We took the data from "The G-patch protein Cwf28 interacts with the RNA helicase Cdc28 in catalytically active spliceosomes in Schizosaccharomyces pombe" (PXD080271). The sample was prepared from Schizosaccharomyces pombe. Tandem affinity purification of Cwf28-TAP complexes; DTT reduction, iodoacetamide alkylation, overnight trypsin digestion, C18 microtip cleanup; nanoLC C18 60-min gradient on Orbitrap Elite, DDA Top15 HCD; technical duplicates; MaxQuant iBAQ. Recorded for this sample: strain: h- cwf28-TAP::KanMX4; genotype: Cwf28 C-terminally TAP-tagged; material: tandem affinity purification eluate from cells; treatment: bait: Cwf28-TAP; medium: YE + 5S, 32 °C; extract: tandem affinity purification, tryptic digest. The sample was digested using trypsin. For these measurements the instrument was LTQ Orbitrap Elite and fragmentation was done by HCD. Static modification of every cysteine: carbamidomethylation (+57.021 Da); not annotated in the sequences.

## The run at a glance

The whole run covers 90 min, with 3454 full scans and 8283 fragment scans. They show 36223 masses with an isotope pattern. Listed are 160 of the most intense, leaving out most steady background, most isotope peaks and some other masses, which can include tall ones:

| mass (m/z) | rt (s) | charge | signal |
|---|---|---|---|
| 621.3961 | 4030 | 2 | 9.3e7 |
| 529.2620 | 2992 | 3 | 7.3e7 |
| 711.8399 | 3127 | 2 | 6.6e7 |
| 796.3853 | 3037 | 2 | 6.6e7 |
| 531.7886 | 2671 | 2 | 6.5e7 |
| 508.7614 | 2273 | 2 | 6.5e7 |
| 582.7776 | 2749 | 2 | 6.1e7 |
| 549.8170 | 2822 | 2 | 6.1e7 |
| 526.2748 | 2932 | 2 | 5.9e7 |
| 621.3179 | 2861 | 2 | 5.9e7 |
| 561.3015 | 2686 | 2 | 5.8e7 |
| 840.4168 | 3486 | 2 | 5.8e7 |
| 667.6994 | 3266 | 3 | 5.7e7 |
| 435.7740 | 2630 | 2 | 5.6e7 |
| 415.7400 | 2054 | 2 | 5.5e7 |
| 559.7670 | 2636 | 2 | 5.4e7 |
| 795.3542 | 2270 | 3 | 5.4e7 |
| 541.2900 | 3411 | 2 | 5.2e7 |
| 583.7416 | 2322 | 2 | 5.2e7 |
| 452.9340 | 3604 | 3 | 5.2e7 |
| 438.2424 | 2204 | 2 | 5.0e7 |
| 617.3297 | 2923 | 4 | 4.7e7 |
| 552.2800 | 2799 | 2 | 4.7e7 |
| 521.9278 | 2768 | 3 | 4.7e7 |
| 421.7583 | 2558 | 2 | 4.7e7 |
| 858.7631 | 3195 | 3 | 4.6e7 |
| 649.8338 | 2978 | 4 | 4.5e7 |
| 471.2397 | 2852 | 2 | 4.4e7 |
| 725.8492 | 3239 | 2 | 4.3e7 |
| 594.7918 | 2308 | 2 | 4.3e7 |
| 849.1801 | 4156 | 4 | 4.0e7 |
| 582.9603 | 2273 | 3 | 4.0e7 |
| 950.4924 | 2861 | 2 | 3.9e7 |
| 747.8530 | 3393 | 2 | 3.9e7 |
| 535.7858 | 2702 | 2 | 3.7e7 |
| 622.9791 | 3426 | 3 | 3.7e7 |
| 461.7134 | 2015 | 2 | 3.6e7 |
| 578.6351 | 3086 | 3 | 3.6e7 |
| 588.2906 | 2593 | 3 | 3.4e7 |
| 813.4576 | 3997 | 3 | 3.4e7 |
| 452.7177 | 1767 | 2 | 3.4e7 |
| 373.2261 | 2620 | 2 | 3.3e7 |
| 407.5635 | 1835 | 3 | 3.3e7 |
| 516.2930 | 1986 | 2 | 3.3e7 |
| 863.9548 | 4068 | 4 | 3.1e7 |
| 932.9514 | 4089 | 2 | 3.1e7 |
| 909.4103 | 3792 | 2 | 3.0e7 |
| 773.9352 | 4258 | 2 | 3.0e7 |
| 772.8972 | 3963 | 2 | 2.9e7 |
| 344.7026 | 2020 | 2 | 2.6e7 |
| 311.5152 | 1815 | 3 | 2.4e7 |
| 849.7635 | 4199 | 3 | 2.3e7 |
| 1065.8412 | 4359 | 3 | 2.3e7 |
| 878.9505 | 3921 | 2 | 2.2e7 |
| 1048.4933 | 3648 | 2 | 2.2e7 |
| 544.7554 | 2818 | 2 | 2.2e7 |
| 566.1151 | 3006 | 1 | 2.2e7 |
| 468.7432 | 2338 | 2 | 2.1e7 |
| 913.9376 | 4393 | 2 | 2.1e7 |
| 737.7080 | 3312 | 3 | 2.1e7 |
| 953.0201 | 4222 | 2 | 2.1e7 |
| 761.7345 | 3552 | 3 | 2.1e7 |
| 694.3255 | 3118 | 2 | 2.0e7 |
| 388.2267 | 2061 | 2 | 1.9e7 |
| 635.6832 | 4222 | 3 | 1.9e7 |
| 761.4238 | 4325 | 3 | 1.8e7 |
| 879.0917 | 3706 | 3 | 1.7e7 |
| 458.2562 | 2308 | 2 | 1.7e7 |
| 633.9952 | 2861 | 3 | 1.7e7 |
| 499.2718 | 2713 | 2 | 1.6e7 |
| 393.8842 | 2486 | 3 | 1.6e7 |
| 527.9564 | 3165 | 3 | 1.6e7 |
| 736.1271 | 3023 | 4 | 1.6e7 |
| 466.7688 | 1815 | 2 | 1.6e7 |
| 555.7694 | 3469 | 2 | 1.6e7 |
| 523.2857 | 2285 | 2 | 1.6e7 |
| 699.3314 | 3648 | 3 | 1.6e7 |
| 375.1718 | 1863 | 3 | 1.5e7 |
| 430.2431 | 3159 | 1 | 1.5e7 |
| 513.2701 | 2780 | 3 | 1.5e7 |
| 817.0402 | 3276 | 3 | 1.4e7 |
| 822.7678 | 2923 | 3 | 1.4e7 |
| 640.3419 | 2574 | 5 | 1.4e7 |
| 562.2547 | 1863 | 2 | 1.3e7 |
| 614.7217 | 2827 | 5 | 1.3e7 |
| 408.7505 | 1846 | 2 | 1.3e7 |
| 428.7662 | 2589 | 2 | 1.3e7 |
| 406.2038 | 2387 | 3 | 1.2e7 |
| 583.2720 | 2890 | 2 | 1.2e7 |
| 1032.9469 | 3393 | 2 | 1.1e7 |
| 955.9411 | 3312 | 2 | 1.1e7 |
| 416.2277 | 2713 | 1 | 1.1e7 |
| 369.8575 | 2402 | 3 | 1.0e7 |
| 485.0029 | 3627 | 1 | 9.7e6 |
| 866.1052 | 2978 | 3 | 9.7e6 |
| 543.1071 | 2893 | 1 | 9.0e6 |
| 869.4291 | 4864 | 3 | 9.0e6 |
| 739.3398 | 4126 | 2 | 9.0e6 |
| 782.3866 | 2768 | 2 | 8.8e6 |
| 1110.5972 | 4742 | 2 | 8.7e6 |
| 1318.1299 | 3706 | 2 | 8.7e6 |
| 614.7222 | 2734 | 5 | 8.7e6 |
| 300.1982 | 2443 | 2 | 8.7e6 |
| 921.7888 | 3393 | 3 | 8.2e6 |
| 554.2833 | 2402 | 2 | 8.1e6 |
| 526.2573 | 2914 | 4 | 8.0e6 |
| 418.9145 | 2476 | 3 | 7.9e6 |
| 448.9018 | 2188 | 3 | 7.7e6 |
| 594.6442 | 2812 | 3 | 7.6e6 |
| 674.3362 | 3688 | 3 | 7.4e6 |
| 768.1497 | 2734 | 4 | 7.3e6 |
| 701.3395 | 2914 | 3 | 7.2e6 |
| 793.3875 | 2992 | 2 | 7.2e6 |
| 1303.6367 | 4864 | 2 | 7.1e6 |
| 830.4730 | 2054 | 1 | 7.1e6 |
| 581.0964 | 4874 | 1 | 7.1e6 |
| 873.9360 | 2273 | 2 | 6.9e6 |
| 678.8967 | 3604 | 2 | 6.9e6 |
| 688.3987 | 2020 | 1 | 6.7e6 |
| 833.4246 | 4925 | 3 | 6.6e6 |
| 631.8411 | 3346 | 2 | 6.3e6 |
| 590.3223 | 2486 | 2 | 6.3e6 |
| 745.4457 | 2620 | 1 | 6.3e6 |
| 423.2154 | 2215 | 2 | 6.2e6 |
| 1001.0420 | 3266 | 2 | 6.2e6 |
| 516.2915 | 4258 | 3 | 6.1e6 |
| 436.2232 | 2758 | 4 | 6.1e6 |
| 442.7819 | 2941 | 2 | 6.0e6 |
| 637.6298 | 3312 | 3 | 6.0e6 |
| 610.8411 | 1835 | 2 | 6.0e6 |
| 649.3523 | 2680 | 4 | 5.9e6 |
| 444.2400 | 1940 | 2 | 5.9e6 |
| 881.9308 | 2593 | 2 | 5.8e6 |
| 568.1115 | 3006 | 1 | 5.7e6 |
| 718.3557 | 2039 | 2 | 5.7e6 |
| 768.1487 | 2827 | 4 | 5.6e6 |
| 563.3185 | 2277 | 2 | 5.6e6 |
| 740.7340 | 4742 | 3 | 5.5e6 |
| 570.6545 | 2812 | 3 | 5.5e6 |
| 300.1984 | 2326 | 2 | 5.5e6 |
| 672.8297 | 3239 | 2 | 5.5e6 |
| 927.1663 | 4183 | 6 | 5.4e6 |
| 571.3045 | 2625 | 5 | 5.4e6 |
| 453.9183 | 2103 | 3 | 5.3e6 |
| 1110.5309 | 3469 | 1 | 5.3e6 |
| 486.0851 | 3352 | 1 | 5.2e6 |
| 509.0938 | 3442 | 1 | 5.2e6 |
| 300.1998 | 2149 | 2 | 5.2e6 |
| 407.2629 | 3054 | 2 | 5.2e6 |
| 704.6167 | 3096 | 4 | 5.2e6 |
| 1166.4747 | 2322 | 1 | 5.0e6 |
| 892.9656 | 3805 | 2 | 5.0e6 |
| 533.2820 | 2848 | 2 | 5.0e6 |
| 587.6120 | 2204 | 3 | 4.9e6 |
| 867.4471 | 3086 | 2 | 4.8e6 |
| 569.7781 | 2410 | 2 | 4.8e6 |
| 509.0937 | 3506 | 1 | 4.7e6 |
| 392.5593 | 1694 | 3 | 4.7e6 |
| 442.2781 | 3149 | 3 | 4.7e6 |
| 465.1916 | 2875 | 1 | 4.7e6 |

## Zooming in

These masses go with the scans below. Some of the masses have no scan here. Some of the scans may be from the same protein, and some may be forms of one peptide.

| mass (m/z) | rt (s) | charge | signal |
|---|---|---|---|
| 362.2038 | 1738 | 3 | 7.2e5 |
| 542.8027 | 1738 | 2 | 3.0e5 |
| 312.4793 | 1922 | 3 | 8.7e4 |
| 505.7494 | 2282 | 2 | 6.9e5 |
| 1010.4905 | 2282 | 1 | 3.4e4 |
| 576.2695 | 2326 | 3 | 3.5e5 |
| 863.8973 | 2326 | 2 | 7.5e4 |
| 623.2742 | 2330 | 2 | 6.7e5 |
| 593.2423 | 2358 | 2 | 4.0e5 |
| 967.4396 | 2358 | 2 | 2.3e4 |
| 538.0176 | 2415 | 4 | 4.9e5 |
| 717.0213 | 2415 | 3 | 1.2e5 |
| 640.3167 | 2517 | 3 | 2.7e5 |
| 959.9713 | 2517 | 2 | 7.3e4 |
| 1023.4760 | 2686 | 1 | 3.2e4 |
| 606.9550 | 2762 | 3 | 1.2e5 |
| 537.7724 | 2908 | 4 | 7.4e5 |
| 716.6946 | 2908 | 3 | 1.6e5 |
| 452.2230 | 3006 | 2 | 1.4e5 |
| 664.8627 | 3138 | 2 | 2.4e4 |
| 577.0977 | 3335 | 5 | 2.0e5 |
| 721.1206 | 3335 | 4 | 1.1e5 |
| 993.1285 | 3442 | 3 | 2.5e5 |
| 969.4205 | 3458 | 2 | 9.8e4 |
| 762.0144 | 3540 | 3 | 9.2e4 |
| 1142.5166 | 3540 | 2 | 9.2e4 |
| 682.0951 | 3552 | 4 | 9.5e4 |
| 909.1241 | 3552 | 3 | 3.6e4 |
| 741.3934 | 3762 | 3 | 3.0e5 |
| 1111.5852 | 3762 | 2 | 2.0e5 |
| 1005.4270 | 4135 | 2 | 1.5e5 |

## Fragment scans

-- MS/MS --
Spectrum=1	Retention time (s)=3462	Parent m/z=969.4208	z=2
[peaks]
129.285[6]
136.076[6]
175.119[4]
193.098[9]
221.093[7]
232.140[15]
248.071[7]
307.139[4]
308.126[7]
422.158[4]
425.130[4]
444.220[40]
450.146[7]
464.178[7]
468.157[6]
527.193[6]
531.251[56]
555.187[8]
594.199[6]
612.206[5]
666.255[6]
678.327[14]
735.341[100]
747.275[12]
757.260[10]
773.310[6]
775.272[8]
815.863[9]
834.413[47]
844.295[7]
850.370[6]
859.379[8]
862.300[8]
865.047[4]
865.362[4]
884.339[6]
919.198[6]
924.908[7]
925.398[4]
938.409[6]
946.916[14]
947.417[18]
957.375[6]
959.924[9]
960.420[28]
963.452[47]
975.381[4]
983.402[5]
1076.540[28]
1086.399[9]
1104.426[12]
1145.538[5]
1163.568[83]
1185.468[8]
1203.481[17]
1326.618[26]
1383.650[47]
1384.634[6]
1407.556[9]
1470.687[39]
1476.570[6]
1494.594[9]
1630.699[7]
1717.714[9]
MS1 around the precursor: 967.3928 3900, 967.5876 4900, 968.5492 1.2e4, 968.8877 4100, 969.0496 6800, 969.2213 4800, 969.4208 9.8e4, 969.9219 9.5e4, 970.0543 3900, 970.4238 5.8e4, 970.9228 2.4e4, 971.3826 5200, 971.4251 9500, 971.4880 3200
Match: GYSCSGYSLEVGFSPDGR (prob. 99%)
Ions assigned: 136.076 -> imm. Y | 175.119 -> y1 | 193.098 -> a2 | 221.093 -> b2 | 232.140 -> y2 | 248.071 -> int SC | 308.126 -> b3 | 444.220 -> y4 | 450.146 -> b4-18 | 468.157 -> b4 | 527.193 -> a5 | 531.251 -> y5 | 555.187 -> b5 | 594.199 -> b6-18 | 612.206 -> b6 | 678.327 -> y6 | 735.341 -> y7 | 747.275 -> a7 | 757.260 -> b7-18 | 775.272 -> b7 | 815.863 -> y15(2+) | 834.413 -> y8 | 844.295 -> b8-18 | 850.370 -> y16-18(2+) | 859.379 -> y16(2+) | 862.300 -> b8 | 957.375 -> b9-18 | 960.420 -> precursor-18(2+) | 963.452 -> y9 | 975.381 -> b9 | 1076.540 -> y10 | 1086.399 -> b10-18 | 1104.426 -> b10 | 1145.538 -> y11-18 | 1163.568 -> y11 | 1185.468 -> b11-18 | 1203.481 -> b11 | 1326.618 -> y12 | 1383.650 -> y13 | 1470.687 -> y14 | 1494.594 -> b14 | 1630.699 -> y15

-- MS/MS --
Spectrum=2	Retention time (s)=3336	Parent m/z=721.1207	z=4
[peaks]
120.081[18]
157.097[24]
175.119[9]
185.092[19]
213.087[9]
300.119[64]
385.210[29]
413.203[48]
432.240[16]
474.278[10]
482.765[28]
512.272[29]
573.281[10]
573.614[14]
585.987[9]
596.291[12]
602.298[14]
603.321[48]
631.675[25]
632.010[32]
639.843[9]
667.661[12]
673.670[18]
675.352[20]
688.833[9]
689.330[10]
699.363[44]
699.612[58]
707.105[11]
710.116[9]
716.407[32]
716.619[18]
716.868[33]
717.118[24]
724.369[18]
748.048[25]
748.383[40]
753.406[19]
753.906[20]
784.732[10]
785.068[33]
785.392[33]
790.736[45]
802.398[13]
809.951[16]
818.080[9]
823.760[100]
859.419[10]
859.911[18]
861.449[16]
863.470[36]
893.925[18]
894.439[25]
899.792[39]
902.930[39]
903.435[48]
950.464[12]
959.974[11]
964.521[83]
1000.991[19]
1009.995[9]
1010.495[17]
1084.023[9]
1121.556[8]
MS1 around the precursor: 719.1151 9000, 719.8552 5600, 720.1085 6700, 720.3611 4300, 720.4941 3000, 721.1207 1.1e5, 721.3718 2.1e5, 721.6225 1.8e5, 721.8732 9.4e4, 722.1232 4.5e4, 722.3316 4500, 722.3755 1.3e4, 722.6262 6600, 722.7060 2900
Match: SPDIVQAYDHHLGGINSITFLENGKR (prob. 99%)
Ions assigned: 120.081 -> imm. F | 157.097 -> a2 | 175.119 -> y1 | 185.092 -> b2 | 213.087 -> int PD | 300.119 -> b3 | 385.210 -> a4 | 413.203 -> b4 | 432.240 -> y7(2+) | 474.278 -> y4 | 482.765 -> y8(2+) | 512.272 -> b5 | 573.281 -> b16(3+) | 573.614 -> b16(3+) isotope | 585.987 -> y16(3+) | 602.298 -> b17(3+) | 603.321 -> y5 | 631.675 -> y17(3+) | 632.010 -> y17(3+) isotope | 639.843 -> y11(2+) | 673.670 -> b19(3+) | 688.833 -> b12(2+) | 689.330 -> b12(2+) isotope | 699.363 -> y25(4+) | 699.612 -> y25(4+) isotope | 716.407 -> y6 | 716.619 -> precursor-18(4+) | 716.868 -> precursor-17(4+) | 717.118 -> precursor-17(4+) isotope | 724.369 -> y19(3+) | 748.048 -> y20(3+) | 748.383 -> y20(3+) isotope | 753.406 -> y14(2+) | 753.906 -> y14(2+) isotope | 790.736 -> y21(3+) | 802.398 -> b15(2+) | 809.951 -> y15(2+) | 823.760 -> y22(3+) | 859.419 -> b16(2+) | 861.449 -> y23(3+) | 863.470 -> y7 | 893.925 -> b17-18(2+) | 899.792 -> y24(3+) | 902.930 -> b17(2+) | 903.435 -> b17(2+) isotope | 950.464 -> b18-18(2+) | 964.521 -> y8 | 1000.991 -> b19-18(2+) | 1009.995 -> b19(2+) | 1010.495 -> b19(2+) isotope

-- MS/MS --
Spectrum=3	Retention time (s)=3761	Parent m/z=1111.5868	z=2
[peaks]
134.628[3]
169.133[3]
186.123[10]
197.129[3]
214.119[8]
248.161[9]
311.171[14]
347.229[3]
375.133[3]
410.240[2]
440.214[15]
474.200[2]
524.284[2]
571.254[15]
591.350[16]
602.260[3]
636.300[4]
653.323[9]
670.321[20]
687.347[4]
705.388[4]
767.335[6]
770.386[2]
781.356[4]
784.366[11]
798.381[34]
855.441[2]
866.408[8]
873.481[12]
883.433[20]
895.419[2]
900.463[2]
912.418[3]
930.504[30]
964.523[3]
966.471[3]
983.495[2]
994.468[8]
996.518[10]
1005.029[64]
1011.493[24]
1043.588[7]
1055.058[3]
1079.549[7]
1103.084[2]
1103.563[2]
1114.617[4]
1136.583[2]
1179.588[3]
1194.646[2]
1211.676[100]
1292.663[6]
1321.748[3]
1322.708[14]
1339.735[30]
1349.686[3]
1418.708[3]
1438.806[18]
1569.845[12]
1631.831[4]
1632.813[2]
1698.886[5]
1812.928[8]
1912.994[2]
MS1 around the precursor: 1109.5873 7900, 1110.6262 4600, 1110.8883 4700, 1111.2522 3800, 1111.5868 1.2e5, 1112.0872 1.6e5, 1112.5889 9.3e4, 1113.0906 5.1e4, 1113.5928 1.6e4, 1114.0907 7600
Match: NVPVNEMVQPALGPANPFVTK (prob. 99%)
Ions assigned: 169.133 -> int VP-28 | 186.123 -> a2 | 197.129 -> int VP | 214.119 -> b2 | 248.161 -> y2 | 311.171 -> b3 | 347.229 -> y3 | 375.133 -> int NEM | 410.240 -> b4 | 440.214 -> int PVNE | 474.200 -> int VNEM | 524.284 -> b5 | 571.254 -> int PVNEM | 591.350 -> y5 | 636.300 -> b6-17 | 653.323 -> b6 | 670.321 -> int PVNEMV | 705.388 -> y6 | 767.335 -> b7-17 | 784.366 -> b7 | 855.441 -> a8 | 866.408 -> b8-17 | 873.481 -> y8 | 883.433 -> b8 | 930.504 -> y9 | 983.495 -> a9 | 994.468 -> b9-17 | 996.518 -> y19-17(2+) | 1005.029 -> y19(2+) | 1011.493 -> b9 | 1043.588 -> y10 | 1114.617 -> y11 | 1179.588 -> b11 | 1194.646 -> y12-17 | 1211.676 -> y12 | 1292.663 -> b12 | 1322.708 -> y13-17 | 1339.735 -> y13 | 1349.686 -> b13 | 1438.806 -> y14 | 1569.845 -> y15 | 1631.831 -> b16 | 1698.886 -> y16 | 1812.928 -> y17

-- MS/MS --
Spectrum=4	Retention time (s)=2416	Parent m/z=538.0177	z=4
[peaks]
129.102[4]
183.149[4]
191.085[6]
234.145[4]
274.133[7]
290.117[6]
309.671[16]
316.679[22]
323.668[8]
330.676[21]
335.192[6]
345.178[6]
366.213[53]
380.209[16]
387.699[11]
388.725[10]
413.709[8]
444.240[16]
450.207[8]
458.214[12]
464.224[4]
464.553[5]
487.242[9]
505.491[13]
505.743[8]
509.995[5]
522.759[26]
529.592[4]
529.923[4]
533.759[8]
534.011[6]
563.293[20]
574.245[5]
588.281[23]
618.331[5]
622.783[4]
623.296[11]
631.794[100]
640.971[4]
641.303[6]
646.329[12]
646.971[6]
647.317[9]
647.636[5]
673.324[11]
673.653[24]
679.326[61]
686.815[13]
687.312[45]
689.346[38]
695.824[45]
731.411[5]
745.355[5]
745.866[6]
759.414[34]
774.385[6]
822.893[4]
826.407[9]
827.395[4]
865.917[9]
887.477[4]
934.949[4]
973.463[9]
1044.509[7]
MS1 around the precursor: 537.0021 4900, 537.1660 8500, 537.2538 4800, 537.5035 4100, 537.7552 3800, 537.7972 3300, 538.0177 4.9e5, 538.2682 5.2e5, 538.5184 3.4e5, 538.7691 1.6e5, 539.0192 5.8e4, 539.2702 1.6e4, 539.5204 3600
Match: LPAHSGPVQSMAFHPQETSK (prob. 99%)
Ions assigned: 129.102 -> y1-18 | 183.149 -> a2 | 234.145 -> y2 | 290.117 -> int SMA | 330.676 -> b7(2+) | 335.192 -> y3 | 345.178 -> y6(2+) | 380.209 -> b8(2+) | 413.709 -> y7(2+) | 444.240 -> b9(2+) | 450.207 -> int PAHSG | 487.242 -> y8(2+) | 522.759 -> y9(2+) | 529.592 -> y14(3+) | 529.923 -> y14(3+) isotope | 533.759 -> precursor-17(4+) | 534.011 -> precursor-17(4+) isotope | 563.293 -> b6 | 588.281 -> y10(2+) | 623.296 -> y17(3+) | 631.794 -> y11(2+) | 646.971 -> y18(3+) | 679.326 -> y19(3+) | 686.815 -> y12-18(2+) | 687.312 -> y12-17(2+) | 689.346 -> y6 | 695.824 -> y12(2+) | 745.355 -> y13(2+) | 759.414 -> b8 | 826.407 -> y7 | 865.917 -> y16(2+) | 887.477 -> b9 | 1044.509 -> y9

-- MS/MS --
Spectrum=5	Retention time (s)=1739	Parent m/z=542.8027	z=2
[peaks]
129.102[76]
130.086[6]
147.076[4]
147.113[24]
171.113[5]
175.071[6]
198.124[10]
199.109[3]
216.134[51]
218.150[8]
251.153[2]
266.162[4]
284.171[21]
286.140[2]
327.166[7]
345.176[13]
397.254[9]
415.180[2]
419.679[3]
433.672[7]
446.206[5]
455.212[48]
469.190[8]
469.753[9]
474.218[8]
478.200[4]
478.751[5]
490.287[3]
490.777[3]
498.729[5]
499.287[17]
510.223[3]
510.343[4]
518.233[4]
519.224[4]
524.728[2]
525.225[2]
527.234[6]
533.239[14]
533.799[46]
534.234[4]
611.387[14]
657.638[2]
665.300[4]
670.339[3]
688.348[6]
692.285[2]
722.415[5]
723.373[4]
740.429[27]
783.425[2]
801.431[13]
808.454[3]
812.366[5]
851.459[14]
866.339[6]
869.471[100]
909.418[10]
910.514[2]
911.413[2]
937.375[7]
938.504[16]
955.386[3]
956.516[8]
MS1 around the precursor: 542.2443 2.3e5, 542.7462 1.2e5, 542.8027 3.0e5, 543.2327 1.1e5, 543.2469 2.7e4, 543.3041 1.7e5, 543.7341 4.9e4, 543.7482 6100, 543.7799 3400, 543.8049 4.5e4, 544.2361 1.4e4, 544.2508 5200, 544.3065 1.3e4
Match: SKEETILHK (prob. 99%)
Ions assigned: 129.102 -> y1-18 | 130.086 -> y1-17 | 147.113 -> y1 | 198.124 -> b2-18 | 199.109 -> b2-17 | 216.134 -> b2 | 266.162 -> y2-18 | 284.171 -> y2 | 327.166 -> b3-18 | 345.176 -> b3 | 397.254 -> y3 | 469.753 -> b8(2+) | 474.218 -> b4 | 490.287 -> y8-18(2+) | 490.777 -> y8-17(2+) | 499.287 -> y8(2+) | 510.343 -> y4 | 533.799 -> precursor-18(2+) | 611.387 -> y5 | 670.339 -> b6-18 | 688.348 -> b6 | 722.415 -> y6-18 | 740.429 -> y6 | 783.425 -> b7-18 | 801.431 -> b7 | 851.459 -> y7-18 | 869.471 -> y7

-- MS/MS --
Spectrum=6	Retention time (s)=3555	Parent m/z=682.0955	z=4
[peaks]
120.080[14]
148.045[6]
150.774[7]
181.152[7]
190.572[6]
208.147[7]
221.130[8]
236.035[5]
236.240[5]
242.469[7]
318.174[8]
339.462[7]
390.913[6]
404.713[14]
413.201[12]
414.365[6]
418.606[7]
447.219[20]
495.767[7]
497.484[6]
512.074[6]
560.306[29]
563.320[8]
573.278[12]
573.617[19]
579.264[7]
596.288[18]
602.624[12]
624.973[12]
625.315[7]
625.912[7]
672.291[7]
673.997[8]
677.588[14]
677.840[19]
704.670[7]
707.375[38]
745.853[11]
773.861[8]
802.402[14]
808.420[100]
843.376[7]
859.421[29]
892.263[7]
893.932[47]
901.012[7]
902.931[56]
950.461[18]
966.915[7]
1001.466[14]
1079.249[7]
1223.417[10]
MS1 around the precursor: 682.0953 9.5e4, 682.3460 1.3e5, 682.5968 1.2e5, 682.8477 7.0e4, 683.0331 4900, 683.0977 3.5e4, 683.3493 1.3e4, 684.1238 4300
Compared with scan 2, this peptide measures about 156.10 Da lighter. Shared peaks include that scan's b4, b15(2+), b16(2+), b16(3+) and b17(2+). Moved by the same mass: scan 2's y4 to 318.174 (y3 here), y5 to 447.219 (y4 here), y6 to 560.306 (y5 here), y7 to 707.375 (y6 here), y8 to 808.420 (y7 here).
Match: SPDIVQAYDHHLGGINSITFLENGK (prob. 90%)
Ions assigned: 120.080 -> imm. F | 318.174 -> y3 | 404.713 -> y7(2+) | 413.201 -> b4 | 447.219 -> y4 | 495.767 -> y9-18(2+) | 560.306 -> y5 | 573.278 -> b16(3+) | 573.617 -> b16(3+) isotope | 677.588 -> precursor-18(4+) | 677.840 -> precursor-17(4+) | 707.375 -> y6 | 745.853 -> b14(2+) | 802.402 -> b15(2+) | 808.420 -> y7 | 859.421 -> b16(2+) | 893.932 -> b17-18(2+) | 902.931 -> b17(2+) | 950.461 -> b18-18(2+)

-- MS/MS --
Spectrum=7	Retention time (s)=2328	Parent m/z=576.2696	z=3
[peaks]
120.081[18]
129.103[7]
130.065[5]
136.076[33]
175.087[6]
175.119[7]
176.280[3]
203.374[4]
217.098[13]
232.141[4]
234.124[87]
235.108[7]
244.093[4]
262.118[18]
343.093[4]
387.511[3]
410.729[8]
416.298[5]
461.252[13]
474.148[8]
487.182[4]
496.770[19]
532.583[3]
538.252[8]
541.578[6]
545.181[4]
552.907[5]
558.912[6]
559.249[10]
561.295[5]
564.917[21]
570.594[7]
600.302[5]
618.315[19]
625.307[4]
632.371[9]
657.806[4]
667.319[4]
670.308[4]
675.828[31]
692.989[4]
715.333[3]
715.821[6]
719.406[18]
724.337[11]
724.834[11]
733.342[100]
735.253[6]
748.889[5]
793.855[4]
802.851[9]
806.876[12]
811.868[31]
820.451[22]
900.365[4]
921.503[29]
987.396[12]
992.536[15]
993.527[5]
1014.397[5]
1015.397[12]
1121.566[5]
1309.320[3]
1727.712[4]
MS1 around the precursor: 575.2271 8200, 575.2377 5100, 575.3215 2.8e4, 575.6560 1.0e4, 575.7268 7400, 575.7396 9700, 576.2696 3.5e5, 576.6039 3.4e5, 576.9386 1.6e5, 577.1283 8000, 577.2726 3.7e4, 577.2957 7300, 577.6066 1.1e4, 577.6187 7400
Match: NFDDNEATTSTDLKR (prob. 99%)
Ions assigned: 120.081 -> imm. F | 175.119 -> y1 | 234.124 -> a2 | 244.093 -> int NE | 262.118 -> b2 | 410.729 -> y7(2+) | 416.298 -> y3 | 461.252 -> y8(2+) | 474.148 -> int DDNE | 496.770 -> y9(2+) | 538.252 -> y14(3+) | 561.295 -> y10(2+) | 570.594 -> precursor-17(3+) | 618.315 -> y11(2+) | 632.371 -> y5 | 667.319 -> y12-17(2+) | 675.828 -> y12(2+) | 719.406 -> y6 | 724.337 -> y13-18(2+) | 724.834 -> y13-17(2+) | 733.342 -> y13(2+) | 735.253 -> b6 | 806.876 -> y14(2+) | 820.451 -> y7 | 921.503 -> y8 | 992.536 -> y9

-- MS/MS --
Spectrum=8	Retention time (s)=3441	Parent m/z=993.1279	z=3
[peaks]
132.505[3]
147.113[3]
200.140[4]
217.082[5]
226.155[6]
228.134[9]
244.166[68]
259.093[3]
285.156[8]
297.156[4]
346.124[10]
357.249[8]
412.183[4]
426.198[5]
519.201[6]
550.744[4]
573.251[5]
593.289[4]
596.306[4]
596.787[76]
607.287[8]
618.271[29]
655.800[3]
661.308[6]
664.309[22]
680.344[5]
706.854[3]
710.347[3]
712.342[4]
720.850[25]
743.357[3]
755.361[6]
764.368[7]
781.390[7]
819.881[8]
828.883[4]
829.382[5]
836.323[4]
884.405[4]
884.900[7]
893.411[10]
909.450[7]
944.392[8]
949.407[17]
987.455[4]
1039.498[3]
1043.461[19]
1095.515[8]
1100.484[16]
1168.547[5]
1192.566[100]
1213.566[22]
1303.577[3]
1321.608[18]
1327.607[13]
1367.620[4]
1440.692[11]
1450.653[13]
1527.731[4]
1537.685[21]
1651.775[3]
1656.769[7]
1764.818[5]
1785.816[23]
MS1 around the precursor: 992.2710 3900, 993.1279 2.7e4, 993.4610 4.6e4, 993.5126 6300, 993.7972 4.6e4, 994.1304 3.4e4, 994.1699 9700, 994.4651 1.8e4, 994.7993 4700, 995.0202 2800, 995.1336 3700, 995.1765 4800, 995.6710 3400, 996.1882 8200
Match: SYMHVPNDVGINLSEEPGEQTCYIPK (prob. 99%)
Ions assigned: 147.113 -> y1 | 200.140 -> int IN-28 | 217.082 -> int SE | 226.155 -> y2-18 | 228.134 -> int IN | 244.166 -> y2 | 259.093 -> int EE | 285.156 -> int GIN | 346.124 -> int SEE | 357.249 -> y3 | 412.183 -> int PGEQ | 426.198 -> int VPND | 519.201 -> b4 | 550.744 -> b10(2+) | 596.306 -> int PNDVGI | 596.787 -> y10(2+) | 607.287 -> b11(2+) | 618.271 -> b5 | 655.800 -> b12-17(2+) | 661.308 -> y11(2+) | 664.309 -> b12(2+) | 680.344 -> y5 | 712.342 -> b13-17(2+) | 720.850 -> b13(2+) | 755.361 -> b14-18(2+) | 764.368 -> b14(2+) | 781.390 -> y6 | 819.881 -> b15-18(2+) | 828.883 -> b15(2+) | 829.382 -> b15(2+) isotope | 884.405 -> b16-18(2+) | 884.900 -> b16-17(2+) | 893.411 -> b16(2+) | 909.450 -> y7 | 944.392 -> b8 | 987.455 -> precursor-17(3+) | 1043.461 -> b9 | 1095.515 -> y9 | 1100.484 -> b10 | 1192.566 -> y10 | 1213.566 -> b11 | 1321.608 -> y11 | 1327.607 -> b12 | 1367.620 -> b24(2+) | 1440.692 -> b13 | 1450.653 -> y12 | 1527.731 -> b14 | 1537.685 -> y13 | 1656.769 -> b15 | 1764.818 -> y15 | 1785.816 -> b16

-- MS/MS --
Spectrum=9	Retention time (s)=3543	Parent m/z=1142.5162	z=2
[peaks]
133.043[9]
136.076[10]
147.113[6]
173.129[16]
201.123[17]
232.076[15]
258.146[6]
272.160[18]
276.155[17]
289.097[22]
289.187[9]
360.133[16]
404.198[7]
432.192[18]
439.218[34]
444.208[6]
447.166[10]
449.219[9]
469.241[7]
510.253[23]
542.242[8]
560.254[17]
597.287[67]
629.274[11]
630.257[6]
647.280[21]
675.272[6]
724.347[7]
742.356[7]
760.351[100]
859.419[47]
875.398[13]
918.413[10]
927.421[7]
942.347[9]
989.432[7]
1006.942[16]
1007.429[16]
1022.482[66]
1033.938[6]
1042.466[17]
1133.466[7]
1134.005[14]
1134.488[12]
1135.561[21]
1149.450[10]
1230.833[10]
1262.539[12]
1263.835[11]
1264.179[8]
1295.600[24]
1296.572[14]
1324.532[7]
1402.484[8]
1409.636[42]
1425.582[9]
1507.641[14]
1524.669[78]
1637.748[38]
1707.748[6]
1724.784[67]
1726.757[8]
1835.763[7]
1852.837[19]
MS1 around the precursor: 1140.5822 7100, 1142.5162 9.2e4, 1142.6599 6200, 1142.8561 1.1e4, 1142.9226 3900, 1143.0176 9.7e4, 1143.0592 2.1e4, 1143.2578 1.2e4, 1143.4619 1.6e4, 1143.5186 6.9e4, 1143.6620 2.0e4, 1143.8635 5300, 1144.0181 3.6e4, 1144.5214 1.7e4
Match: SIACQSLDNCIYVYSAYEK (prob. 99%)
Ions assigned: 133.043 -> imm. C(cam) | 136.076 -> imm. Y | 147.113 -> y1 | 173.129 -> a2 | 201.123 -> b2 | 232.076 -> int AC | 258.146 -> y2-18 | 272.160 -> b3 | 276.155 -> y2 | 289.097 -> int CQ | 360.133 -> int ACQ | 404.198 -> a4 | 432.192 -> b4 | 439.218 -> y3 | 444.208 -> int QSLD | 447.166 -> int ACQS | 510.253 -> y4 | 542.242 -> b5-18 | 560.254 -> b5 | 597.287 -> y5 | 629.274 -> b6-18 | 630.257 -> b6-17 | 647.280 -> b6 | 742.356 -> b7-18 | 859.419 -> y7 | 875.398 -> b8 | 918.413 -> y15-17(2+) | 989.432 -> b9 | 1006.942 -> y16(2+) | 1022.482 -> y8 | 1033.938 -> y17-17(2+) | 1042.466 -> y17(2+) | 1134.005 -> precursor-17(2+) | 1135.561 -> y9 | 1149.450 -> b10 | 1262.539 -> b11 | 1295.600 -> y10 | 1409.636 -> y11 | 1507.641 -> b13-17 | 1524.669 -> b13 | 1637.748 -> y13 | 1707.748 -> y14-17 | 1724.784 -> y14 | 1852.837 -> y15

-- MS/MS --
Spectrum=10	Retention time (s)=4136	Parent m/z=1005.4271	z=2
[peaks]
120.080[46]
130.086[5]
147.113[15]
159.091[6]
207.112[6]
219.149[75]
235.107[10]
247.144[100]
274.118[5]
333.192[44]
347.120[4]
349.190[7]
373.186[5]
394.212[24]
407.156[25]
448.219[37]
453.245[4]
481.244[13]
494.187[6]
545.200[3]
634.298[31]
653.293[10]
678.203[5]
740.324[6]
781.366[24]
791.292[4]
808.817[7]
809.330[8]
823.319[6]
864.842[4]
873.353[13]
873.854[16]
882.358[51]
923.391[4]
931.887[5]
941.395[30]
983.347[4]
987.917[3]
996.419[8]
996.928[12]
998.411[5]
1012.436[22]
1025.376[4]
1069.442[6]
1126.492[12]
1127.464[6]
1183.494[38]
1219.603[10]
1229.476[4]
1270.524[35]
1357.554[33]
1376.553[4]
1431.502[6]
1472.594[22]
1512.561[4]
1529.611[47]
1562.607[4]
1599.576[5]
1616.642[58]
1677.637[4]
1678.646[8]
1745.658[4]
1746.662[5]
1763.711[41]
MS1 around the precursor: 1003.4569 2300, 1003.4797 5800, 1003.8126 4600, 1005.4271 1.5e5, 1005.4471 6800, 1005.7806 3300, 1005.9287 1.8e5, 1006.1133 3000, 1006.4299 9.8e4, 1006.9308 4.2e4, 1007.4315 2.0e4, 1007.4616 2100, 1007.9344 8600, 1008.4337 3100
Match: FVFSGDSSGNACFWDWK (prob. 99%)
Ions assigned: 120.080 -> imm. F | 130.086 -> y1-17 | 147.113 -> y1 | 159.091 -> imm. W | 207.112 -> int FS-28 | 219.149 -> a2 | 235.107 -> int FS | 247.144 -> b2 | 333.192 -> y2 | 347.120 -> int SGDS | 394.212 -> b3 | 407.156 -> int FSGD | 448.219 -> y3 | 481.244 -> b4 | 494.187 -> int CFW | 634.298 -> y4 | 653.293 -> b6 | 740.324 -> b7 | 781.366 -> y5 | 808.817 -> y14(2+) | 873.353 -> y15-18(2+) | 873.854 -> y15-17(2+) | 882.358 -> y15(2+) | 923.391 -> y6-18 | 931.887 -> y16(2+) | 941.395 -> y6 | 996.419 -> precursor-18(2+) | 996.928 -> precursor-18(2+) isotope | 998.411 -> b10 | 1012.436 -> y7 | 1183.494 -> y9 | 1229.476 -> b12 | 1270.524 -> y10 | 1357.554 -> y11 | 1376.553 -> b13 | 1472.594 -> y12 | 1529.611 -> y13 | 1616.642 -> y14 | 1763.711 -> y15

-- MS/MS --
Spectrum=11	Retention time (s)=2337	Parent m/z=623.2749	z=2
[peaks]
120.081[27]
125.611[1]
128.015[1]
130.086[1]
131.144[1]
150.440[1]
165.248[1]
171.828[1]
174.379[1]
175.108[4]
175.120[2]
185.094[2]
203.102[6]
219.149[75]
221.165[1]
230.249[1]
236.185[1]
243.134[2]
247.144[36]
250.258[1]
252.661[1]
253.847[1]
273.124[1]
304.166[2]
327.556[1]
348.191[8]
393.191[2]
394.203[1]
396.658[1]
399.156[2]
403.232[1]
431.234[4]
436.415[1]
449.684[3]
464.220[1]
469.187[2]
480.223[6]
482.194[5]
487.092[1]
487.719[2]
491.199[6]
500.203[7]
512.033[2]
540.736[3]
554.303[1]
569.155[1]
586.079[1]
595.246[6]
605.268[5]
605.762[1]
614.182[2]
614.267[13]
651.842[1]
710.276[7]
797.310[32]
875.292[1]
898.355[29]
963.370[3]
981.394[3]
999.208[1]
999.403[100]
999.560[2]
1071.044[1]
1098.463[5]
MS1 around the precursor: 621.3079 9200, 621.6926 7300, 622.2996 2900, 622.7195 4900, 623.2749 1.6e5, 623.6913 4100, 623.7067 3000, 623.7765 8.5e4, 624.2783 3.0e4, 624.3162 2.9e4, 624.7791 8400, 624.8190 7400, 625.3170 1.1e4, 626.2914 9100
Match: FVTTSDDSSMR (prob. 99%)
Ions assigned: 120.081 -> imm. F | 175.108 -> int TT-28 | 175.120 -> y1 | 185.094 -> int TT-18 | 203.102 -> int TT | 219.149 -> a2 | 247.144 -> b2 | 348.191 -> b3 | 393.191 -> y3 | 399.156 -> y7(2+) | 431.234 -> b4-18 | 449.684 -> y8(2+) | 480.223 -> y4 | 491.199 -> y9-18(2+) | 500.203 -> y9(2+) | 540.736 -> y10-18(2+) | 595.246 -> y5 | 614.267 -> precursor-18(2+) | 710.276 -> y6 | 797.310 -> y7 | 898.355 -> y8 | 981.394 -> y9-18 | 999.403 -> y9 | 1098.463 -> y10

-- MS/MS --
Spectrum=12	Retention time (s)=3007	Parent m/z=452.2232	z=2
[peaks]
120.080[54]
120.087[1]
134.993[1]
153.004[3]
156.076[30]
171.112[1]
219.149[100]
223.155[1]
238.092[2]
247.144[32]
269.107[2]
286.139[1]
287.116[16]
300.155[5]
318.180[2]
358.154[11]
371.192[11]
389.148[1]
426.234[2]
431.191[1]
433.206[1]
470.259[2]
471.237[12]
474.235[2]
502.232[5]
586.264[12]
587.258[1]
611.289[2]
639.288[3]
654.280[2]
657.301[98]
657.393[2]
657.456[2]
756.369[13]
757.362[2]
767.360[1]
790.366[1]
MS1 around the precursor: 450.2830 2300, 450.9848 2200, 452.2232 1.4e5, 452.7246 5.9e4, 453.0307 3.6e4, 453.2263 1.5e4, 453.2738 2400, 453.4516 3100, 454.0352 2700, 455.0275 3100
Match: FVADIAMH (prob. 99%)
Ions assigned: 120.080 -> imm. F | 156.076 -> y1 | 171.112 -> int VA | 219.149 -> a2 | 247.144 -> b2 | 269.107 -> y2-18 | 286.139 -> int VAD | 287.116 -> y2 | 300.155 -> int ADI | 318.180 -> b3 | 358.154 -> y3 | 371.192 -> int ADIA | 433.206 -> b4 | 471.237 -> y4 | 586.264 -> y5 | 639.288 -> y6-18 | 657.301 -> y6 | 756.369 -> y7

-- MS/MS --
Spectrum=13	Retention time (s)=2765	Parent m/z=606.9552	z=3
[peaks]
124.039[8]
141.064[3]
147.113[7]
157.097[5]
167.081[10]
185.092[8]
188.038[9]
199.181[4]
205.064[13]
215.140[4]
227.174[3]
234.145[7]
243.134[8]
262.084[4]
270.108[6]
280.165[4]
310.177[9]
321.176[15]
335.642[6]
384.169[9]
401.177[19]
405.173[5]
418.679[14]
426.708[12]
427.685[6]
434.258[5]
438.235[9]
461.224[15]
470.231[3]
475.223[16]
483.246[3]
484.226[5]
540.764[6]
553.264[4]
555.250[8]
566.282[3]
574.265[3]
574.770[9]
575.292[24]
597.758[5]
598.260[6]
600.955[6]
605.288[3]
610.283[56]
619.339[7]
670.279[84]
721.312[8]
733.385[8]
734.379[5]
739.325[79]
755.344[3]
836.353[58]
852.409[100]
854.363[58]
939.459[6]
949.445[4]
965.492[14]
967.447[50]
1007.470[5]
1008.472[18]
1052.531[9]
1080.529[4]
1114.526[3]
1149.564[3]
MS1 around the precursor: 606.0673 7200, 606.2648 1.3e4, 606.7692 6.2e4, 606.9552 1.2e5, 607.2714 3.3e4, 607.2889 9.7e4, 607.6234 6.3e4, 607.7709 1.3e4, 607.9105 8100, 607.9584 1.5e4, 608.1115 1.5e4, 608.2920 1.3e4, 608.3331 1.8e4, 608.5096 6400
Match: REDPGDPSILEGDGAYK (prob. 99%)
Ions assigned: 147.113 -> y1 | 157.097 -> int PS-28 | 167.081 -> int PS-18 | 185.092 -> int PS | 199.181 -> int IL-28 | 215.140 -> int LE-28 | 227.174 -> int IL | 243.134 -> int LE | 270.108 -> int DPG | 310.177 -> y2 | 335.642 -> b6(2+) | 384.169 -> b7(2+) | 401.177 -> b3 | 418.679 -> b8-18(2+) | 426.708 -> y8(2+) | 427.685 -> b8(2+) | 438.235 -> y4 | 475.223 -> b9-18(2+) | 483.246 -> y9(2+) | 484.226 -> b9(2+) | 540.764 -> b10(2+) | 553.264 -> y5 | 555.250 -> b5 | 566.282 -> y11-18(2+) | 575.292 -> y11(2+) | 600.955 -> precursor-18(3+) | 605.288 -> b11(2+) | 610.283 -> y6 | 670.279 -> b6 | 721.312 -> y7-18 | 739.325 -> y7 | 755.344 -> b15(2+) | 836.353 -> b8-18 | 852.409 -> y8 | 854.363 -> b8 | 949.445 -> b9-18 | 965.492 -> y9 | 967.447 -> b9 | 1052.531 -> y10 | 1080.529 -> b10

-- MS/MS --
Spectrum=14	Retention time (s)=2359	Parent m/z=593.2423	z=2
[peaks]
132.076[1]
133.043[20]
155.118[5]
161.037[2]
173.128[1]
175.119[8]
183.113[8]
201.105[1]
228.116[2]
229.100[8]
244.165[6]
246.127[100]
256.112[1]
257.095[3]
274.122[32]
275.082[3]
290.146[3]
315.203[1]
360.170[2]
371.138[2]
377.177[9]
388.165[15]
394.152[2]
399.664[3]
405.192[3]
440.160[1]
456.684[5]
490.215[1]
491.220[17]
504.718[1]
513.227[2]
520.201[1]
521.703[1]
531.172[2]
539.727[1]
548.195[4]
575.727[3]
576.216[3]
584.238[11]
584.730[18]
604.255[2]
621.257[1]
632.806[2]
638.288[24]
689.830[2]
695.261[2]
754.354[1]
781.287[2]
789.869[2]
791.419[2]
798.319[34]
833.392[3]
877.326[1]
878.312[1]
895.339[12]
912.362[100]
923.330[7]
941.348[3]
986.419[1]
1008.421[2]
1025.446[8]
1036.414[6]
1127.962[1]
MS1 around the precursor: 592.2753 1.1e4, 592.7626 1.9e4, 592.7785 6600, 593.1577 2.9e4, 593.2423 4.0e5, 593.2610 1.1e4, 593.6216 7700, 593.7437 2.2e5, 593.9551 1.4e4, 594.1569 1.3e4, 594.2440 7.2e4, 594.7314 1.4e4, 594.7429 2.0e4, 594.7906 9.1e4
Match: CLNCFNSDR (prob. 99%)
Ions assigned: 133.043 -> a1 | 175.119 -> y1 | 246.127 -> a2 | 256.112 -> b2-18 | 274.122 -> b2 | 275.082 -> int NC | 290.146 -> y2 | 360.170 -> a3 | 371.138 -> b3-17 | 377.177 -> y3 | 388.165 -> b3 | 399.664 -> y6(2+) | 456.684 -> y7(2+) | 491.220 -> y4 | 504.718 -> y8-17(2+) | 513.227 -> y8(2+) | 520.201 -> a4 | 531.172 -> b4-17 | 548.195 -> b4 | 584.238 -> precursor-18(2+) | 584.730 -> precursor-17(2+) | 621.257 -> y5-17 | 638.288 -> y5 | 695.261 -> b5 | 781.287 -> y6-17 | 798.319 -> y6 | 895.339 -> y7-17 | 912.362 -> y7 | 1008.421 -> y8-17 | 1025.446 -> y8

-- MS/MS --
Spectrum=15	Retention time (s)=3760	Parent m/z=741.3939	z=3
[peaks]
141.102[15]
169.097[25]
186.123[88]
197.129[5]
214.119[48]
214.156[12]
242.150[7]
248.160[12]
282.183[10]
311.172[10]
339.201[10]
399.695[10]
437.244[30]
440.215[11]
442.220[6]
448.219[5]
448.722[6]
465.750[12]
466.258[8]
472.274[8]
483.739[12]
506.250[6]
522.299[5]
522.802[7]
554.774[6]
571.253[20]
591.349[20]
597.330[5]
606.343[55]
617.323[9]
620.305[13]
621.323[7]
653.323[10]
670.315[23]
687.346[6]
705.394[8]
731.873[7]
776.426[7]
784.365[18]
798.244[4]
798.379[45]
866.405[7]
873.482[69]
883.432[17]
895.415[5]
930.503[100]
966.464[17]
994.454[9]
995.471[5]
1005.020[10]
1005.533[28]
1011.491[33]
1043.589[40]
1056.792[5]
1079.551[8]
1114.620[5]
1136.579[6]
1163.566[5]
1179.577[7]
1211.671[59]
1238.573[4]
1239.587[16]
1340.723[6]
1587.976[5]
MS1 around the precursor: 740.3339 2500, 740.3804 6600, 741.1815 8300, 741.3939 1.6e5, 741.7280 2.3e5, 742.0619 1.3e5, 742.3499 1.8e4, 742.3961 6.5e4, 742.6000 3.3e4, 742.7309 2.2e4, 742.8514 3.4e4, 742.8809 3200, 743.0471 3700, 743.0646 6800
The same neutral mass as scan 3, at another charge and at about the same time. The peaks in common include that scan's y5, y6, y8, y9, y10, y11, y12 and y19(2+).
Match: NVPVNEMVQPALGPANPFVTK (prob. 99%)
Ions assigned: 141.102 -> int PA-28 | 169.097 -> int PA | 186.123 -> a2 | 197.129 -> int VP | 214.119 -> b2 | 242.150 -> int ALG | 248.160 -> y2 | 282.183 -> int PAL | 311.172 -> b3 | 339.201 -> int PALG | 437.244 -> y8(2+) | 440.215 -> int PVNE | 465.750 -> y9(2+) | 522.299 -> y10(2+) | 571.253 -> int PVNEM | 591.349 -> y5 | 597.330 -> y12-18(2+) | 606.343 -> y12(2+) | 653.323 -> b6 | 705.394 -> y6 | 776.426 -> y7 | 784.365 -> b7 | 866.405 -> b8-17 | 873.482 -> y8 | 883.432 -> b8 | 930.503 -> y9 | 994.454 -> b9-17 | 1005.020 -> y19(2+) | 1011.491 -> b9 | 1043.589 -> y10 | 1114.620 -> y11 | 1179.577 -> b11 | 1211.671 -> y12

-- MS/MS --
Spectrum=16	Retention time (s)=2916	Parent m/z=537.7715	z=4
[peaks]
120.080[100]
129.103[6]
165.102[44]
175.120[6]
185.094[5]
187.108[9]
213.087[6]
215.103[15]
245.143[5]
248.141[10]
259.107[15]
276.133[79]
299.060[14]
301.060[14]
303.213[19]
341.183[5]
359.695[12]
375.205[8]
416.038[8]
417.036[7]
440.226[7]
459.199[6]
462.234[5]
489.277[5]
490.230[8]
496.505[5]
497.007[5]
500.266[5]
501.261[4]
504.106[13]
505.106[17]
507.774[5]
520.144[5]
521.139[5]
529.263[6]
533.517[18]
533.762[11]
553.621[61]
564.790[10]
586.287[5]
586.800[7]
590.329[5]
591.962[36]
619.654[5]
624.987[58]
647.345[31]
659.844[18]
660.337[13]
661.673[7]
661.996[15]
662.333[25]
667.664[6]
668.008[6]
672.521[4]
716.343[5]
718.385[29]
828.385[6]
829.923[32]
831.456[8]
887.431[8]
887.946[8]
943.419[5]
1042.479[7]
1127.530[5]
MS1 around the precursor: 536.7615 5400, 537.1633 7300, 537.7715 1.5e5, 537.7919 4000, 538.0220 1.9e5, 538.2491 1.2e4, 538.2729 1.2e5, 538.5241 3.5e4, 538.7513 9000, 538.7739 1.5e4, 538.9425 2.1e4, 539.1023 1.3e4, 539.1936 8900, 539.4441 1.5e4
Match: FQVDPDKPNEFLAGTADKR (prob. 99%)
Ions assigned: 120.080 -> imm. F | 175.120 -> y1 | 187.108 -> int VD-28 | 213.087 -> int DP | 215.103 -> int VD | 245.143 -> y4(2+) | 248.141 -> a2 | 259.107 -> b2-17 | 276.133 -> b2 | 303.213 -> y2 | 341.183 -> int PDK | 359.695 -> y7(2+) | 375.205 -> b3 | 440.226 -> y12(3+) | 462.234 -> a4 | 489.277 -> y4 | 490.230 -> b4 | 533.517 -> precursor-17(4+) | 553.621 -> y15(3+) | 590.329 -> y5 | 591.962 -> y16(3+) | 624.987 -> y17(3+) | 647.345 -> y6 | 659.844 -> y12(2+) | 667.664 -> y18(3+) | 718.385 -> y7 | 829.923 -> y15(2+) | 831.456 -> y8 | 887.431 -> y16(2+)

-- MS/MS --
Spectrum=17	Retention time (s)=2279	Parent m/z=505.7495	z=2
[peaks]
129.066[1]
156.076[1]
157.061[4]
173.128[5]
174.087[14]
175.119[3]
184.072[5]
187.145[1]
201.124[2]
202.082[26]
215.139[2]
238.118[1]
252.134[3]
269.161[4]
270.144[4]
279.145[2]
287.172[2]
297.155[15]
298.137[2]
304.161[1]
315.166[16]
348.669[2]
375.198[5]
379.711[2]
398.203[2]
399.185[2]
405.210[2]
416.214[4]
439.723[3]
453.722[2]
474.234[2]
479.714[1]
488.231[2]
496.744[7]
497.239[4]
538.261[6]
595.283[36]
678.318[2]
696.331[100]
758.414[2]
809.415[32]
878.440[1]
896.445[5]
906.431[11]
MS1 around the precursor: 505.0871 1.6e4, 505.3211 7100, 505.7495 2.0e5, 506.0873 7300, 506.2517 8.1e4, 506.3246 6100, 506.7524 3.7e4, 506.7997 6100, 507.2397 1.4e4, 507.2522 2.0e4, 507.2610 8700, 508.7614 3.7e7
Match: NSITGYAER (prob. 99%)
Ions assigned: 173.128 -> int SI-28 | 174.087 -> a2 | 175.119 -> y1 | 184.072 -> b2-18 | 187.145 -> int IT-28 | 201.124 -> int SI | 202.082 -> b2 | 215.139 -> int IT | 287.172 -> a3 | 297.155 -> b3-18 | 298.137 -> b3-17 | 304.161 -> y2 | 315.166 -> b3 | 348.669 -> y6(2+) | 375.198 -> y3 | 398.203 -> b4-18 | 399.185 -> b4-17 | 405.210 -> y7(2+) | 416.214 -> b4 | 439.723 -> y8-18(2+) | 496.744 -> precursor-18(2+) | 497.239 -> precursor-17(2+) | 538.261 -> y4 | 595.283 -> y5 | 678.318 -> y6-18 | 696.331 -> y6 | 809.415 -> y7 | 878.440 -> y8-18 | 896.445 -> y8

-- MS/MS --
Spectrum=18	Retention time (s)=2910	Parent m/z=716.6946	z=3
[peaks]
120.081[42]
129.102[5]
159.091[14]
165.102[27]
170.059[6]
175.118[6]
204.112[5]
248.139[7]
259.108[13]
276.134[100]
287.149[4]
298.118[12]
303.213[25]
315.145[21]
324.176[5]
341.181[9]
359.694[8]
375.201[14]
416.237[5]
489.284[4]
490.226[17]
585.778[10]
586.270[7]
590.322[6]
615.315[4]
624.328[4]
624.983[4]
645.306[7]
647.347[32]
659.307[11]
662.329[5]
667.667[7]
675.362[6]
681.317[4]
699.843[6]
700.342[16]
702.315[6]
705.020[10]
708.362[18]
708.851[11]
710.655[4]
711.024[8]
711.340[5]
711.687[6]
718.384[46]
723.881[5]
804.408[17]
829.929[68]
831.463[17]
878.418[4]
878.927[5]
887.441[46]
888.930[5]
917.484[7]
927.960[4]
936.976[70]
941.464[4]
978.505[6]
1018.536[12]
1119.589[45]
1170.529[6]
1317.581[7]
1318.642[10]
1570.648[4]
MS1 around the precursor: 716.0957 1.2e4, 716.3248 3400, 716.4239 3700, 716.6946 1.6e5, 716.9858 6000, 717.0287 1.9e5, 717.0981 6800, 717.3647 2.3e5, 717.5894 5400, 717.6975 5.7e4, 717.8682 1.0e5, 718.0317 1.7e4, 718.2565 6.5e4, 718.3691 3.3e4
The same neutral mass as scan 16, in a different charge state and at about the same time. Recurring here: that scan's y5, y6, y7, y7(2+), y8, y15(2+), y16(2+) and y17(3+).
Match: FQVDPDKPNEFLAGTADKR (prob. 99%)
Ions assigned: 120.081 -> imm. F | 175.118 -> y1 | 248.139 -> a2 | 259.108 -> b2-17 | 276.134 -> b2 | 287.149 -> y5-17(2+) | 303.213 -> y2 | 324.176 -> y6(2+) | 341.181 -> int PDK | 359.694 -> y7(2+) | 375.201 -> b3 | 416.237 -> y8(2+) | 489.284 -> y4 | 490.226 -> b4 | 585.778 -> b10(2+) | 590.322 -> y5 | 624.983 -> y17(3+) | 647.347 -> y6 | 659.307 -> b11(2+) | 681.317 -> int PDKPNE | 702.315 -> b6 | 711.024 -> precursor-17(3+) | 718.384 -> y7 | 723.881 -> y13(2+) | 829.929 -> y15(2+) | 831.463 -> y8 | 878.927 -> y16-17(2+) | 887.441 -> y16(2+) | 927.960 -> y17-18(2+) | 936.976 -> y17(2+) | 1170.529 -> b10
Likely interfering peptide: WQTTIEADQTIK, charge 2, m/z 717.37; its peaks: 315.145 -> b2 | 675.362 -> y6 | 804.408 -> y7 | 1018.536 -> y9 | 1119.589 -> y10

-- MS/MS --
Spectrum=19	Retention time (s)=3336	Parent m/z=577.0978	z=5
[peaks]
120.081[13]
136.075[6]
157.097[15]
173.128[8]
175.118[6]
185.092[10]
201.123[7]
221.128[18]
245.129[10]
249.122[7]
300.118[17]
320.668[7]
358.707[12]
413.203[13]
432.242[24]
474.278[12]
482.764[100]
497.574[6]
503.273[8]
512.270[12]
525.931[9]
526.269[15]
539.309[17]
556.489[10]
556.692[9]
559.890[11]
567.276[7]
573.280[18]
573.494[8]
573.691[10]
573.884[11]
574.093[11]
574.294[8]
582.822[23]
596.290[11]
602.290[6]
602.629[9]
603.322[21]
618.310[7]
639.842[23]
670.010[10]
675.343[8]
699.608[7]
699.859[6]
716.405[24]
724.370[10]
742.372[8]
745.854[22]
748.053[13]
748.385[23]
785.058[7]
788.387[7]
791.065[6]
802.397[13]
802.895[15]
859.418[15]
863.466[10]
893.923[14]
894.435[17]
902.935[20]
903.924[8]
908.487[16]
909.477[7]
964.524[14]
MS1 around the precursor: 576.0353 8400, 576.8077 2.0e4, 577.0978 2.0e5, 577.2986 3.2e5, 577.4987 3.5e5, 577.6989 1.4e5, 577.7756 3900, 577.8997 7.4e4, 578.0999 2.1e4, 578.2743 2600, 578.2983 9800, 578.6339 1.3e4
The same neutral mass as scan 2, in a different charge state and at about the same time. The peaks in common include scan 2's y6, y7, y7(2+), y8, y8(2+), y11(2+), y19(3+) and y20(3+).
Match: SPDIVQAYDHHLGGINSITFLENGKR (prob. 99%)
Ions assigned: 120.081 -> imm. F | 136.075 -> imm. Y | 157.097 -> a2 | 173.128 -> int SI-28 | 175.118 -> y1 | 185.092 -> b2 | 201.123 -> int SI | 221.128 -> int TF-28 | 249.122 -> int TF | 300.118 -> b3 | 358.707 -> y6(2+) | 413.203 -> b4 | 432.242 -> y7(2+) | 474.278 -> y4 | 482.764 -> y8(2+) | 497.574 -> b14(3+) | 512.270 -> b5 | 539.309 -> y9(2+) | 573.280 -> b16(3+) | 573.494 -> precursor-18(5+) | 573.691 -> precursor-17(5+) | 582.822 -> y10(2+) | 602.290 -> b17(3+) | 602.629 -> b17(3+) isotope | 603.322 -> y5 | 639.842 -> y11(2+) | 670.010 -> y18(3+) | 716.405 -> y6 | 724.370 -> y19(3+) | 745.854 -> b14(2+) | 748.053 -> y20(3+) | 748.385 -> y20(3+) isotope | 802.397 -> b15(2+) | 802.895 -> b15(2+) isotope | 859.418 -> b16(2+) | 863.466 -> y7 | 893.923 -> b17-18(2+) | 902.935 -> b17(2+) | 964.524 -> y8

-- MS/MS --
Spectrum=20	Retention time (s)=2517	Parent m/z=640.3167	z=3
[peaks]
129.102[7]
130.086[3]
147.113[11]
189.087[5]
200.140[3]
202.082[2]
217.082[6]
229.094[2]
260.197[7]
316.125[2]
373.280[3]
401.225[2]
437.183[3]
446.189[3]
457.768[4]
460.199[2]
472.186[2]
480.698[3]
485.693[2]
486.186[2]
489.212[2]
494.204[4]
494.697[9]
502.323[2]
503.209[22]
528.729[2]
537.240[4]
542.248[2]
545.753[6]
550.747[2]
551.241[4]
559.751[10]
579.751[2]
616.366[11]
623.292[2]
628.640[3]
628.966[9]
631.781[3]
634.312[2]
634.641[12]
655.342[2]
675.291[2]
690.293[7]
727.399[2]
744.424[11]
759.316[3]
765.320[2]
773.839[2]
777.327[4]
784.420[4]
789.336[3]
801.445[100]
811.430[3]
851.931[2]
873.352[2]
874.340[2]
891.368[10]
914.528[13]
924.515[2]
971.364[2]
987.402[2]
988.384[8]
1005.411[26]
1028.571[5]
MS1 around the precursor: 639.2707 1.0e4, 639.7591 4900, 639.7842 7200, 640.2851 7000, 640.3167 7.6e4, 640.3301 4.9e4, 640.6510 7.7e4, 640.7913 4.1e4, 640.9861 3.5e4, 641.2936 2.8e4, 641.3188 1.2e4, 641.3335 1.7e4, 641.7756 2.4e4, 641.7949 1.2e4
Match: SEKDTESNNLGQNELLK (prob. 99%)
Ions assigned: 129.102 -> y1-18 | 130.086 -> y1-17 | 147.113 -> y1 | 189.087 -> a2 | 202.082 -> int SN | 217.082 -> b2 | 229.094 -> int NN | 260.197 -> y2 | 316.125 -> int SNN | 373.280 -> y3 | 401.225 -> y7(2+) | 437.183 -> b8-18(2+) | 446.189 -> b8(2+) | 457.768 -> y8(2+) | 460.199 -> b4 | 494.204 -> b9-18(2+) | 494.697 -> b9-17(2+) | 502.323 -> y4 | 503.209 -> b9(2+) | 550.747 -> b10-18(2+) | 551.241 -> b10-17(2+) | 559.751 -> b10(2+) | 579.751 -> b11-17(2+) | 616.366 -> y5 | 634.312 -> precursor-18(3+) | 634.641 -> precursor-17(3+) | 690.293 -> b6 | 727.399 -> y6-17 | 744.424 -> y6 | 759.316 -> b7-18 | 765.320 -> b14-17(2+) | 773.839 -> b14(2+) | 777.327 -> b7 | 784.420 -> y7-17 | 801.445 -> y7 | 851.931 -> y15(2+) | 873.352 -> b8-18 | 874.340 -> b8-17 | 891.368 -> b8 | 914.528 -> y8 | 987.402 -> b9-18 | 988.384 -> b9-17 | 1005.411 -> b9 | 1028.571 -> y9

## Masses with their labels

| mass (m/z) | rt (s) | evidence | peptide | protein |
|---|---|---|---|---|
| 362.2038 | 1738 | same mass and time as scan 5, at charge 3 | SKEETILHK | prp17 |
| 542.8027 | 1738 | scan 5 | SKEETILHK | prp17 |
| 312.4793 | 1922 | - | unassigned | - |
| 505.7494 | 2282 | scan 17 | NSITGYAER | prp17 |
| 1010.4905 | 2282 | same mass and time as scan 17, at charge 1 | NSITGYAER | prp17 |
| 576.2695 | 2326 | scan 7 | NFDDNEATTSTDLKR | prp17 |
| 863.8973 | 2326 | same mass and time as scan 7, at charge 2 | NFDDNEATTSTDLKR | prp17 |
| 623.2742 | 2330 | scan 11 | FVTTSDDSSMR | prp17 |
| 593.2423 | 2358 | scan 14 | CLNCFNSDR | prp17 |
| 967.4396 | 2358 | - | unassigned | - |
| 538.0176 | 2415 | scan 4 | LPAHSGPVQSMAFHPQETSK | prp17 |
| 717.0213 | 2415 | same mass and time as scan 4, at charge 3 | LPAHSGPVQSMAFHPQETSK | prp17 |
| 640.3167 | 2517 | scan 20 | SEKDTESNNLGQNELLK | prp17 |
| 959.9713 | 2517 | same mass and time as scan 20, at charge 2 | SEKDTESNNLGQNELLK | prp17 |
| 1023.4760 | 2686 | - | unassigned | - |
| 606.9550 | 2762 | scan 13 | REDPGDPSILEGDGAYK | prp17 |
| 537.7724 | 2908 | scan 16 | FQVDPDKPNEFLAGTADKR | prp17 |
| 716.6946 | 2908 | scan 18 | FQVDPDKPNEFLAGTADKR | prp17 |
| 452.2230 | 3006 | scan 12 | FVADIAMH | prp17 |
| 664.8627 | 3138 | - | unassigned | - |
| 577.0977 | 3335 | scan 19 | SPDIVQAYDHHLGGINSITFLENGKR | prp17 |
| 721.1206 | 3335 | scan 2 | SPDIVQAYDHHLGGINSITFLENGKR | prp17 |
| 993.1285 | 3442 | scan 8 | SYMHVPNDVGINLSEEPGEQTCYIPK | prp17 |
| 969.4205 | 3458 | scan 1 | GYSCSGYSLEVGFSPDGR | prp17 |
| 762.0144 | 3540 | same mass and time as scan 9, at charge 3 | SIACQSLDNCIYVYSAYEK | prp17 |
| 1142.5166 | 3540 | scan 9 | SIACQSLDNCIYVYSAYEK | prp17 |
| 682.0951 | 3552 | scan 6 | SPDIVQAYDHHLGGINSITFLENGK | prp17 |
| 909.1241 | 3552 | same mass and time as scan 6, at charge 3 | SPDIVQAYDHHLGGINSITFLENGK | prp17 |
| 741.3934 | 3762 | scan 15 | NVPVNEMVQPALGPANPFVTK | prp17 |
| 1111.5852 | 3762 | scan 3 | NVPVNEMVQPALGPANPFVTK | prp17 |
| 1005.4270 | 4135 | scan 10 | FVFSGDSSGNACFWDWK | prp17 |

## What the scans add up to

- Scans 1, 2, 3, 4, 5, 6, 7, 8, 9, 10, 11, 12, 13, 14, 15, 16, 17, 18, 19 and 20: 17 peptides of Pre-mRNA-processing factor 17 (prp17, O43071). These scans cover residues 56-76, 83-91, 115-129, 138-154, 184-200, 213-221, 231-256, 344-352, 359-377, 385-421, 433-440, 453-471, 482-516 and 524-543 of its 558 residues.